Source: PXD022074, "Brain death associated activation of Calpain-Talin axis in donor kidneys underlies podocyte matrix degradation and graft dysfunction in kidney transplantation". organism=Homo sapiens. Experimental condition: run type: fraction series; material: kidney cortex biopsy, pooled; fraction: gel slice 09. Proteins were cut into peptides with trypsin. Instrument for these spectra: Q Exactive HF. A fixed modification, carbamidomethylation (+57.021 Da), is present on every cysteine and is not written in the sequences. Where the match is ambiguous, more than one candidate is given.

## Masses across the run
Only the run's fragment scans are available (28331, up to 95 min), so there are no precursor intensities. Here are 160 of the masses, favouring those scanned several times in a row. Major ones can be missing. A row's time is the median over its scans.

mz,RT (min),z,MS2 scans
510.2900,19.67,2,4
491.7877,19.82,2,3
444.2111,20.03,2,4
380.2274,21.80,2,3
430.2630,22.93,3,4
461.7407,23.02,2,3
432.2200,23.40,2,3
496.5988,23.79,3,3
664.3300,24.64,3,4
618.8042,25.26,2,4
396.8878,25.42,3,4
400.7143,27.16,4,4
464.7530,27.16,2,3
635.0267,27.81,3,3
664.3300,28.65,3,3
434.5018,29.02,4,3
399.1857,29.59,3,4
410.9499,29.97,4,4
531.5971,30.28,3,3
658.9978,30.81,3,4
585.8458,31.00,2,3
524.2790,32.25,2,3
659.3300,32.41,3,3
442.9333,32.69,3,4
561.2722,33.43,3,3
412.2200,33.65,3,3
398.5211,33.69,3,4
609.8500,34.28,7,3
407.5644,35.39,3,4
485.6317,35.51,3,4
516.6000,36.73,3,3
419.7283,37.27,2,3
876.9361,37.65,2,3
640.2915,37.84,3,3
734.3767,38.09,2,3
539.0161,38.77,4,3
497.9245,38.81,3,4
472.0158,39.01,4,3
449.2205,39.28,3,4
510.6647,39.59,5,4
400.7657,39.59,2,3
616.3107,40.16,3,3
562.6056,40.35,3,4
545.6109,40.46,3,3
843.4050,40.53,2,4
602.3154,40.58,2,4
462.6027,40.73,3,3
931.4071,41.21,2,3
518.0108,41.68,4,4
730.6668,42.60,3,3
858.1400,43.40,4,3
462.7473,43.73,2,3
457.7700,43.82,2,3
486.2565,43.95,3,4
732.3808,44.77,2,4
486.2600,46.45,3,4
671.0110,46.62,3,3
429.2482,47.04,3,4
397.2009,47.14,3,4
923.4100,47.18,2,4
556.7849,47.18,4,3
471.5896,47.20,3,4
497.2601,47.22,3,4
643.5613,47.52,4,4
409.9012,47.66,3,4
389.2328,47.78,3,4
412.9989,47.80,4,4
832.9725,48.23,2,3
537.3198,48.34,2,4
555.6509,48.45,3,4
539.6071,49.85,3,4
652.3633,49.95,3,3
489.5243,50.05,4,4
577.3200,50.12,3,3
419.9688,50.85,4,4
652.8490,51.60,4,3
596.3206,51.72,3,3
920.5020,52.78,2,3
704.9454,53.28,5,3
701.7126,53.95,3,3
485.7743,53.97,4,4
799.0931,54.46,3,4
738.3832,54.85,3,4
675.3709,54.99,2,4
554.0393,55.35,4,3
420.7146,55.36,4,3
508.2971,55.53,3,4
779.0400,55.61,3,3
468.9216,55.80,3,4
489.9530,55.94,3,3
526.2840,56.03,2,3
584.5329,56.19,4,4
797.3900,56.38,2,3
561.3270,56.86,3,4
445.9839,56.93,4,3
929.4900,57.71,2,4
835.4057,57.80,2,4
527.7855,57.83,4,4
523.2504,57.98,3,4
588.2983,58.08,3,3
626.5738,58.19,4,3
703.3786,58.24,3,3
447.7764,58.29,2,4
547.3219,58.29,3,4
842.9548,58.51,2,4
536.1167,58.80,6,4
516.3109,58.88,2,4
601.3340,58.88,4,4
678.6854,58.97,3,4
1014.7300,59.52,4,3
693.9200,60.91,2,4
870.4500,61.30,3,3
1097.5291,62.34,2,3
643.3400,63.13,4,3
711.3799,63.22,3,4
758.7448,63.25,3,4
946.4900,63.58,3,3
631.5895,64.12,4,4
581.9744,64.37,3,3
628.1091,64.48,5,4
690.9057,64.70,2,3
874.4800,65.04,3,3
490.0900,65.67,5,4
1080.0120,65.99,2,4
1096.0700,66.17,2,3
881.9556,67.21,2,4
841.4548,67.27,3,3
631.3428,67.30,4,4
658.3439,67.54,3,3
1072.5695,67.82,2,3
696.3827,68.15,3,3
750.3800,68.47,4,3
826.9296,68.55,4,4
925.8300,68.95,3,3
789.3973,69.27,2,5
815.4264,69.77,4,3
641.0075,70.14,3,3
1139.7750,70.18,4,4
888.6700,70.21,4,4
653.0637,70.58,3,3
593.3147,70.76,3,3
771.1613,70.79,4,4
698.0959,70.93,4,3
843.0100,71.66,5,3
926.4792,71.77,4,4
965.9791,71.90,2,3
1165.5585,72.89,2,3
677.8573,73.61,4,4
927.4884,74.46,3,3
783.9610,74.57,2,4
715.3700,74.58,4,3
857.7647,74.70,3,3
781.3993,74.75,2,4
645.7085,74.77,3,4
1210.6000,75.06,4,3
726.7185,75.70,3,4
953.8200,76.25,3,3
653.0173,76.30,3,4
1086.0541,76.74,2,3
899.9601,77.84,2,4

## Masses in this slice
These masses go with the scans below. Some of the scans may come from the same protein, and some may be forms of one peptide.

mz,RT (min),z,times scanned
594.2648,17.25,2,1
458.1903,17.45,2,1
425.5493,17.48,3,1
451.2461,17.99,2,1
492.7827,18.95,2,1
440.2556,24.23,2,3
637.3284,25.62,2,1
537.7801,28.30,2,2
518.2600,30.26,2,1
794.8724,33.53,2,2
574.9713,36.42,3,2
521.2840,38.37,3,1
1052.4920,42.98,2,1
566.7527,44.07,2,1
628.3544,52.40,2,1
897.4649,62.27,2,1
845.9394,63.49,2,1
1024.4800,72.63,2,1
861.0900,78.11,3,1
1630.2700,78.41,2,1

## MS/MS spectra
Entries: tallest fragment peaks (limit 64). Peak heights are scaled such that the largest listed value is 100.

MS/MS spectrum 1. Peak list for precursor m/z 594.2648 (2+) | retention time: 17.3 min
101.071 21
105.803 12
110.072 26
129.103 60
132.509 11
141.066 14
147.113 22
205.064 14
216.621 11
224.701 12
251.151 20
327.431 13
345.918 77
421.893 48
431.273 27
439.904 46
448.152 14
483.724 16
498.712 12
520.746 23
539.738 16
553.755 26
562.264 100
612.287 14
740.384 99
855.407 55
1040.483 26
What each peak is:
y1: 147.113
y4: 431.273
y7: 740.384
y8: 855.407
y10: 1040.483
y10²⁺: 520.746
b2: 205.064
b4: 448.152
y1-H2O: 129.103
y9-NH3²⁺: 483.724
b2-CH4SO: 141.066
precursor-CH4SO²⁺: 562.264
imm. Q: 101.071
imm. H: 110.072
Peptide: M[+15.9949]GQDGHDRGAK - 0.99
From: Methylmalonyl-CoA mutase, mitochondrial (MMUT, P22033)

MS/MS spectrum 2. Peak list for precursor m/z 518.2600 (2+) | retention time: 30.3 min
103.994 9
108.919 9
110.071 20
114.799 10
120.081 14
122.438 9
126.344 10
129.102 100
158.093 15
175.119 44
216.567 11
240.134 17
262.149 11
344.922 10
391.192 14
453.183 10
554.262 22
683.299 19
What each peak is:
y1: 175.119
y2: 262.149
y3: 391.192
y4: 554.262
y5: 683.299
b2: 240.134
y1-NH3: 158.093
Peptide: [-17.0265]-QKIEYESR - 0.99
From: Rho GTPase-activating protein 24 (ARHGAP24, Q8N264)

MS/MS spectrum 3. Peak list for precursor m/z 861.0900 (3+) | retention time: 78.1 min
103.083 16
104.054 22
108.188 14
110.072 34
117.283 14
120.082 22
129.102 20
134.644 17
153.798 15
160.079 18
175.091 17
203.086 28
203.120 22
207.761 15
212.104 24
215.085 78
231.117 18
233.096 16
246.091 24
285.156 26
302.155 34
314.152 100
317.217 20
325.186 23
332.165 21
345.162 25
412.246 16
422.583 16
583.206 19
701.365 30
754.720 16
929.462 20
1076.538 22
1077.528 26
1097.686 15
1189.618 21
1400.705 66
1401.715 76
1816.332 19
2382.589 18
What each peak is:
y3: 317.217
y8: 929.462
y9: 1076.538
y10: 1189.618
y12: 1400.705
b2: 233.096
b3: 332.165
y1-H2O: 129.102
b2-H2O: 215.085
b3-H2O: 314.152
internal AM-CO: 175.091
internal AM: 203.086
internal VM-CO: 203.120
internal PN: 212.104
internal VM: 231.117
internal MN: 246.091
internal NVA: 285.156
internal VAM: 302.155
internal PNL: 325.186
imm. M: 104.054
imm. H: 110.072
imm. F: 120.082
y12 isotope: 1401.715
Peptide: MTVMNVAMVMAPNLFMCHALGLK at M+2 - 0.55; else MTVMNVAMVMAPN[+0.9840]LFMCHALGLK at M+1 - 0.30; else MTVMN[+0.9840]VAMVMAPNLFMCHALGLK at M+1 - 0.05
A deamidated peptide is hard to tell from a heavier isotope of the unmodified one.
From: Rho GTPase-activating protein 18 (ARHGAP18, Q8N392)

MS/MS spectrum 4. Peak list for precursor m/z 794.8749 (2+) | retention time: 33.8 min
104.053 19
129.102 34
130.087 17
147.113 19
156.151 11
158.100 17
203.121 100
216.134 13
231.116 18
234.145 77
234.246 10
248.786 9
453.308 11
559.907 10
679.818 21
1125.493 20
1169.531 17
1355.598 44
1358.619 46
What each peak is:
y1: 147.113
y2: 234.145
y12: 1358.619
y12²⁺: 679.818
b2: 231.116
b10: 1169.531
b12: 1355.598
y1-H2O: 129.102
y1-NH3: 130.087
y2-H2O: 216.134
a2: 203.121
imm. M: 104.053
Peptide: MVSGAYRQEFGESK - 0.90
From: Methylmalonyl-CoA mutase, mitochondrial (MMUT, P22033)

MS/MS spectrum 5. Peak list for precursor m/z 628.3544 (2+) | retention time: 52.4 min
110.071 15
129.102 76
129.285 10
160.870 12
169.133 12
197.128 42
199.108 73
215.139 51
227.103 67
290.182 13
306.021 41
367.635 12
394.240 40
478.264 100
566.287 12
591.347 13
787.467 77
What each peak is:
y4: 478.264
y5: 591.347
y7: 787.467
y7²⁺: 394.240
b5: 566.287
y1-H2O: 129.102
a2: 215.139
internal PV-CO: 169.133
internal PV: 197.128
internal PE-CO: 199.108
internal PE: 227.103
Peptide: ELPEPVIPYAK - 0.90
From: Rho GTPase-activating protein 24 (ARHGAP24, Q8N264)

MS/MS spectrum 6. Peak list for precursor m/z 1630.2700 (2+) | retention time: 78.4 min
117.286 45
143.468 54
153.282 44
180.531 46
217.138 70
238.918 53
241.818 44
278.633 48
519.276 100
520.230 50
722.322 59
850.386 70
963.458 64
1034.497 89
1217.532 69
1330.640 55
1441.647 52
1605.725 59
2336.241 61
What each peak is:
y5: 519.276
y11: 1217.532
y12: 1330.640
y14: 1605.725
b6: 722.322
b7: 850.386
b8: 963.458
b9: 1034.497
y13-NH3: 1441.647
a2: 217.138
Peptide: MLYDQAQLAVAYSQAFQLSGDEFYSDVAK at M+1 - 0.85; else something unlisted - 0.15
From: Spermatogenesis-associated protein 20 (SPATA20, Q8TB22)

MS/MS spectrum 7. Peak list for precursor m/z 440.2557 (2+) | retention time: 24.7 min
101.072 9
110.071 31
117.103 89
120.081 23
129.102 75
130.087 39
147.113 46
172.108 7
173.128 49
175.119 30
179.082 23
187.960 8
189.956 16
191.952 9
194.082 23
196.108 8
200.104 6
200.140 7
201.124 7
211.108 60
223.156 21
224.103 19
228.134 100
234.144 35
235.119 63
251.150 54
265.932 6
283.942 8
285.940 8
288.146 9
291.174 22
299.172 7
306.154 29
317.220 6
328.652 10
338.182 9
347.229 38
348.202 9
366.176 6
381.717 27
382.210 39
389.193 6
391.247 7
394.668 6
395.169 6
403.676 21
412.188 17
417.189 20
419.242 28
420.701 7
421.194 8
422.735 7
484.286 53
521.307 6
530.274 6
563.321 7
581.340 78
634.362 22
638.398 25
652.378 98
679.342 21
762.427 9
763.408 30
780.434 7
What each peak is:
y1: 147.113
y2: 234.144
y3: 347.229
y4: 484.286
y5: 581.340
y5²⁺: 291.174
y6: 652.378
y7: 780.434
b2: 228.134
b3: 299.172
y1-H2O: 129.102
y1-NH3: 130.087
y6-H2O: 634.362
y7-H2O: 762.427
y7-NH3: 763.408
y7-H2O²⁺: 381.717
y7-NH3²⁺: 382.210
b2-NH3: 211.108
a2: 200.140
internal QA-CO: 172.108
internal LS-CO: 173.128
internal QA: 200.104
internal LS: 201.124
internal HL-CO: 223.156
internal PH: 235.119
internal HL: 251.150
internal APH: 306.154
internal HLS: 338.182
internal PHL: 348.202
internal APHL: 419.242
imm. Q: 101.072
imm. H: 110.071
Peptide: VQAPHLSK - 0.99
From: Rho GTPase-activating protein 18 (ARHGAP18, Q8N392)

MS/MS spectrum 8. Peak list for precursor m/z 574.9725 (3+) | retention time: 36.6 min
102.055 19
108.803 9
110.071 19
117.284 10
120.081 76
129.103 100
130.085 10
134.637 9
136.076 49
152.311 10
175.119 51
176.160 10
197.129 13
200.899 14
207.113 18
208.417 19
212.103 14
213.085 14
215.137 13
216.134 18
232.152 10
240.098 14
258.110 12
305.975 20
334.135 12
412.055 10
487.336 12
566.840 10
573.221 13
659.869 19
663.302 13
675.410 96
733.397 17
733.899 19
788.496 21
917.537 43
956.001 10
What each peak is:
y1: 175.119
y4: 487.336
y6: 675.410
y7: 788.496
y8: 917.537
y10²⁺: 566.840
y12²⁺: 659.869
y13²⁺: 733.397
b2: 258.110
b2-H2O: 240.098
b5-H2O: 573.221
internal IT-H2O: 197.129
internal IT: 215.137
internal SK: 216.134
imm. E: 102.055
imm. F: 120.081
y13²⁺ isotope: 733.899
Peptide: QEFGESKEITSAIKR - 0.99
From: Methylmalonyl-CoA mutase, mitochondrial (MMUT, P22033)

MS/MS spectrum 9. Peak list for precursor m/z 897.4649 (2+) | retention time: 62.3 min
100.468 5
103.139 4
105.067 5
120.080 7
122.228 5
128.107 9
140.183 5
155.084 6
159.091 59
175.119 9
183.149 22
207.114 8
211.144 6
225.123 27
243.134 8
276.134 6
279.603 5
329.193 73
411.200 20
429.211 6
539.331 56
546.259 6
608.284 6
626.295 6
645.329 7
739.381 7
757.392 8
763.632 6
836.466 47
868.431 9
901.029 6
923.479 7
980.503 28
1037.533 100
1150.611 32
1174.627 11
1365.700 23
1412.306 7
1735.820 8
What each peak is:
y1: 175.119
y3: 329.193
y5: 539.331
y8: 836.466
y9: 923.479
y10: 980.503
y11: 1037.533
y12: 1150.611
y14: 1365.700
b2: 243.134
b3: 429.211
b6: 757.392
b2-H2O: 225.123
b3-H2O: 411.200
b5-H2O: 626.295
b6-H2O: 739.381
a1: 128.107
internal PI-CO: 183.149
internal PI: 211.144
imm. W: 159.091
Peptide: [+42.0106]-LSWSQLGGSPAEPIPGR - 0.80; else something unlisted - 0.20
From: Basal cell adhesion molecule (BCAM, P50895), if the peptide is right

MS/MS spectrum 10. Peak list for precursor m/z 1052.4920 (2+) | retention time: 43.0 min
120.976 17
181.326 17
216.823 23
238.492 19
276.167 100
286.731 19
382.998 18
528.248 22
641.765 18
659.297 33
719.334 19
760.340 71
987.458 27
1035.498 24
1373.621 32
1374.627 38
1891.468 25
What each peak is:
y2: 276.167
y4: 528.248
y5: 659.297
y6: 760.340
y8: 987.458
y12: 1373.621
y12 isotope: 1374.627
Peptide: LASAEMQGSELQVTMHDTR - 0.90
From: Basal cell adhesion molecule (BCAM, P50895)

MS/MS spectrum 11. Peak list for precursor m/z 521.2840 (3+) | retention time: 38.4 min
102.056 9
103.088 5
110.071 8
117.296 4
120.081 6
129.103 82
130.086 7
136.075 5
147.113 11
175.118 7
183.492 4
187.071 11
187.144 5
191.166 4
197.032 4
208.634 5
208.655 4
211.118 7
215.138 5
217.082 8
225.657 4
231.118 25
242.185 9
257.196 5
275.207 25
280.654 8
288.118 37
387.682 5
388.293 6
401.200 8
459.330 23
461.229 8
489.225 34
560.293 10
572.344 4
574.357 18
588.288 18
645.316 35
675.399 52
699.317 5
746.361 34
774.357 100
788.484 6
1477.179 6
What each peak is:
y1: 147.113
y2: 275.207
y3: 388.293
y4: 459.330
y5: 574.357
y6: 675.399
y7: 788.484
b4: 489.225
b5: 588.288
b6: 645.316
b7: 774.357
b7²⁺: 387.682
y1-H2O: 129.103
y1-NH3: 130.086
y2-H2O: 257.196
b2-NH3: 211.118
a4: 461.229
a5: 560.293
a7: 746.361
internal GE: 187.071
internal IT-CO: 187.144
internal IT: 215.138
internal TD: 217.082
internal LK: 242.185
internal TDA: 288.118
internal GEIT: 401.200
imm. E: 102.056
Peptide: ARCTVGEITDALKK - 0.99
From: Methylmalonyl-CoA mutase, mitochondrial (MMUT, P22033)

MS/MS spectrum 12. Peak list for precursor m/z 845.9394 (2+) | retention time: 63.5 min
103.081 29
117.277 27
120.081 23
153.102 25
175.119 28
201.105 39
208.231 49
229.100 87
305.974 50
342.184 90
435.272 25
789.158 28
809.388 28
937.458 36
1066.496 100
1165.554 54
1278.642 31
What each peak is:
y1: 175.119
y3: 435.272
y6: 809.388
y7: 937.458
y8: 1066.496
y9: 1165.554
y10: 1278.642
internal PM-CO: 201.105
internal PM: 229.100
internal PML: 342.184
imm. F: 120.081
Peptide: LAPMLVEQCVDFIR - 0.99
From: Rho GTPase-activating protein 24 (ARHGAP24, Q8N264)

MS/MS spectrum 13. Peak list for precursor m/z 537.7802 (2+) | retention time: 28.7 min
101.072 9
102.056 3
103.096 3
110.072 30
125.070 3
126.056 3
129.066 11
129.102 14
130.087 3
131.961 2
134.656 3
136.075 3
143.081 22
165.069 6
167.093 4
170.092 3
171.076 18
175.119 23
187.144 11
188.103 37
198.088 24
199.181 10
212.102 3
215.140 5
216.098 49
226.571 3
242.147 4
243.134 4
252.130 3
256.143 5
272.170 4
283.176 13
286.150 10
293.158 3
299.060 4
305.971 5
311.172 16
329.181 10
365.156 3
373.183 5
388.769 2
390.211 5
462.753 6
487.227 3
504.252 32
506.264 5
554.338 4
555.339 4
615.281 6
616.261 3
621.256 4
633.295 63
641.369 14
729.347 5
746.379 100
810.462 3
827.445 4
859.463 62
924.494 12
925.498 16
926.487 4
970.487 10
What each peak is:
y1: 175.119
y3: 390.211
y4: 504.252
y5: 633.295
y6: 746.379
y7: 859.463
b2: 216.098
b3: 329.181
y2-NH3: 286.150
y3-NH3: 373.183
y4-NH3: 487.227
y5-H2O: 615.281
y6-NH3: 729.347
b2-H2O: 198.088
b3-H2O: 311.172
a2: 188.103
internal TL-CO: 187.144
internal TL: 215.140
internal LE: 243.134
imm. Q: 101.072
imm. E: 102.056
Peptide: NTLLENSQR - 0.99
From: Spermatogenesis-associated protein 20 (SPATA20, Q8TB22)

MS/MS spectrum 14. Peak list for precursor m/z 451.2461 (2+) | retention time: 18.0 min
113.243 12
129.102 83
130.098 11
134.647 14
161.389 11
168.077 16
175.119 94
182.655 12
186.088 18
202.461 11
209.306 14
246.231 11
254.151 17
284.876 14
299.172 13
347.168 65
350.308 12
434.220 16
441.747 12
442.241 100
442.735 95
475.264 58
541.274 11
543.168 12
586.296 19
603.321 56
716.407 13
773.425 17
What each peak is:
y1: 175.119
y3: 347.168
y4: 475.264
y5: 603.321
y6: 716.407
y7: 773.425
b2: 186.088
b3: 299.172
y5-NH3: 586.296
b2-H2O: 168.077
precursor-H2O²⁺: 442.241
precursor-NH3²⁺: 442.735
Peptide: QGIQKGDR - 0.99
From: Acetyl-coenzyme A synthetase, cytoplasmic (ACSS2, Q9NR19)

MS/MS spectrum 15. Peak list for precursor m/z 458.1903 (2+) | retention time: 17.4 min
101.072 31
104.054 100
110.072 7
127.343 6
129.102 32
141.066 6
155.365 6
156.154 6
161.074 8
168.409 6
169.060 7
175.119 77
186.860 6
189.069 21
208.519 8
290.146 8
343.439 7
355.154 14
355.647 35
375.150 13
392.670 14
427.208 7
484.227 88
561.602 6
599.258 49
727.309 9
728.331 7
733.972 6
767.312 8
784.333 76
What each peak is:
y1: 175.119
y2: 290.146
y3: 427.208
y4: 484.227
y5: 599.258
y6: 727.309
y7: 784.333
y7²⁺: 392.670
b2: 189.069
y6-H2O²⁺: 355.154
y6-NH3²⁺: 355.647
y7-NH3: 767.312
a2: 161.074
imm. Q: 101.072
imm. M: 104.054
imm. H: 110.072
Peptide: MGQDGHDR - 0.99
From: Methylmalonyl-CoA mutase, mitochondrial (MMUT, P22033)

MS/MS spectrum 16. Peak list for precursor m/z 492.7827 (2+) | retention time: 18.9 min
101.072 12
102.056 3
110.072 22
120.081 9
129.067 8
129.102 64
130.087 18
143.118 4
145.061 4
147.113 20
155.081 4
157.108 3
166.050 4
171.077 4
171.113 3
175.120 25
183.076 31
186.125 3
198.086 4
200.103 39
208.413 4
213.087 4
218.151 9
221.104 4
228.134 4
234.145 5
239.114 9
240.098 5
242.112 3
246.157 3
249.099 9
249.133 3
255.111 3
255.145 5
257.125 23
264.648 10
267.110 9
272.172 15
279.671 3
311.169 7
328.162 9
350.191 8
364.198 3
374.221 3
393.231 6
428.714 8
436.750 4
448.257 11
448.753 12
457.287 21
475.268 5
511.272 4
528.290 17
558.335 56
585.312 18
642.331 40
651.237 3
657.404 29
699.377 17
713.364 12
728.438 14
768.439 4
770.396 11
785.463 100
What each peak is:
y1: 175.120
y2: 272.172
y4: 457.287
y5: 558.335
y5²⁺: 279.671
y6: 657.404
y7: 728.438
y8: 785.463
y8²⁺: 393.231
b2: 200.103
b3: 257.125
b4: 328.162
y1-H2O: 157.108
y2-NH3: 255.145
y8-NH3: 768.439
y9-H2O²⁺: 448.257
y9-NH3²⁺: 448.753
b2-NH3: 183.076
b3-H2O: 239.114
b3-NH3: 240.098
internal GA: 129.067
internal AV-CO: 143.118
internal AV: 171.113
internal GK: 186.125
internal GAV: 228.134
imm. Q: 101.072
Peptide: AQGAVTGKPR - 0.99
From: DNA repair protein XRCC1 (XRCC1, P18887)

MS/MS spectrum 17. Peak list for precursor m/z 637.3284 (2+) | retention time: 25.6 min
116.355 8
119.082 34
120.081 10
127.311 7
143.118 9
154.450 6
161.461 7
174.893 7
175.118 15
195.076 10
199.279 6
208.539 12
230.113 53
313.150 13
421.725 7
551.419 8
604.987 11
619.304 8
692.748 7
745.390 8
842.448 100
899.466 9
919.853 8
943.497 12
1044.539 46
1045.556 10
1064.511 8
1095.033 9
What each peak is:
y1: 175.118
y7: 745.390
y8: 842.448
y8²⁺: 421.725
y9: 943.497
y10: 1044.539
b2: 230.113
b3-H2O: 313.150
Peptide: TQTTPNGSLQAR - 0.90
From: Rho GTPase-activating protein 24 (ARHGAP24, Q8N264)

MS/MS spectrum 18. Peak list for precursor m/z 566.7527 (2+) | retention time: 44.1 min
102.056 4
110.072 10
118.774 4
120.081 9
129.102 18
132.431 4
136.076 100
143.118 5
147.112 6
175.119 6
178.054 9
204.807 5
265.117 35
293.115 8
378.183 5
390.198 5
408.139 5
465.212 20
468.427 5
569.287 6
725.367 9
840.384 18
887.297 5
What each peak is:
y1: 147.112
y3: 378.183
y4: 465.212
y6: 725.367
y7: 840.384
b2: 293.115
b3: 408.139
y1-H2O: 129.102
a2: 265.117
imm. E: 102.056
imm. F: 120.081
imm. Y: 136.076
Peptide: YEDFLSCAK - 0.99
From: Rho GTPase-activating protein 24 (ARHGAP24, Q8N264)

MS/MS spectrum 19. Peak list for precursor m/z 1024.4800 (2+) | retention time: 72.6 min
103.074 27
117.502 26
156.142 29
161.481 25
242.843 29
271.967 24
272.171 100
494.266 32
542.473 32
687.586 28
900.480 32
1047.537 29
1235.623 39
What each peak is:
y2: 272.171
y8: 900.480
y9: 1047.537
y11: 1235.623
Peptide: EMEQFFSTFGELTVEPR at M+1 - 0.90
From: Rho GTPase-activating protein 24 (ARHGAP24, Q8N264)

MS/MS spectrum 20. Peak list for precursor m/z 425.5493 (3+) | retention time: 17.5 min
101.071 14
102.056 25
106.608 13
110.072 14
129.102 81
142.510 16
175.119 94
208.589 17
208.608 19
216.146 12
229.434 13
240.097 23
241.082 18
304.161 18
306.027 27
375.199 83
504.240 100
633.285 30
What each peak is:
y1: 175.119
y2: 304.161
y3: 375.199
y4: 504.240
y5: 633.285
b2²⁺: 129.102
imm. Q: 101.071
imm. E: 102.056
Peptide: KKQQEEEAER - 0.99
From: Unconventional myosin-VI (MYO6, Q9UM54)

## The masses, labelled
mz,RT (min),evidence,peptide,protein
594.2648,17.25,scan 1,M[+15.9949]GQDGHDRGAK,MMUT
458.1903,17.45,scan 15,MGQDGHDR,MMUT
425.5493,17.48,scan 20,KKQQEEEAER,MYO6
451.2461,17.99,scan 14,QGIQKGDR,ACSS2
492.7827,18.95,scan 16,AQGAVTGKPR,XRCC1
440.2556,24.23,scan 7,VQAPHLSK,ARHGAP18
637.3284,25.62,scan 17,TQTTPNGSLQAR,ARHGAP24
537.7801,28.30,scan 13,NTLLENSQR,SPATA20
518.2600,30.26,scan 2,[-17.0265]-QKIEYESR,ARHGAP24
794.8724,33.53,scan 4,MVSGAYRQEFGESK,MMUT
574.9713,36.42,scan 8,QEFGESKEITSAIKR,MMUT
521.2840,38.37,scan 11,ARCTVGEITDALKK,MMUT
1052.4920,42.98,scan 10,LASAEMQGSELQVTMHDTR,BCAM
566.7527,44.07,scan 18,YEDFLSCAK,ARHGAP24
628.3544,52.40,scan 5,ELPEPVIPYAK,ARHGAP24
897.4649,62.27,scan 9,[+42.0106]-LSWSQLGGSPAEPIPGR (uncertain),"BCAM, if the peptide is right"
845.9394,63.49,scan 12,LAPMLVEQCVDFIR,ARHGAP24
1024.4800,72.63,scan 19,EMEQFFSTFGELTVEPR at M+1,ARHGAP24
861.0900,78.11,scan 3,MTVMNVAMVMAPNLFMCHALGLK at M+2 (uncertain),ARHGAP18
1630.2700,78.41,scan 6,MLYDQAQLAVAYSQAFQLSGDEFYSDVAK at M+1,SPATA20

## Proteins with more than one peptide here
- Scans 1, 4, 8, 11 and 15: 5 peptides of Methylmalonyl-CoA mutase, mitochondrial (MMUT, P22033). These scans cover residues 558-571, 582-603 and 622-632 of its 750 residues.
- Scans 2, 5, 12, 17, 18 and 19: 6 peptides of Rho GTPase-activating protein 24 (ARHGAP24, Q8N264). These scans cover residues 151-164, 217-236, 449-460, 658-665 and 721-737 of its 748 residues.
- Scans 3 and 7: 2 peptides of Rho GTPase-activating protein 18 (ARHGAP18, Q8N392). These scans cover residues 473-495 and 581-588 of its 663 residues.
- Scans 6 and 13: 2 peptides of Spermatogenesis-associated protein 20 (SPATA20, Q8TB22). These scans cover residues 210-218 and 334-362 of its 786 residues.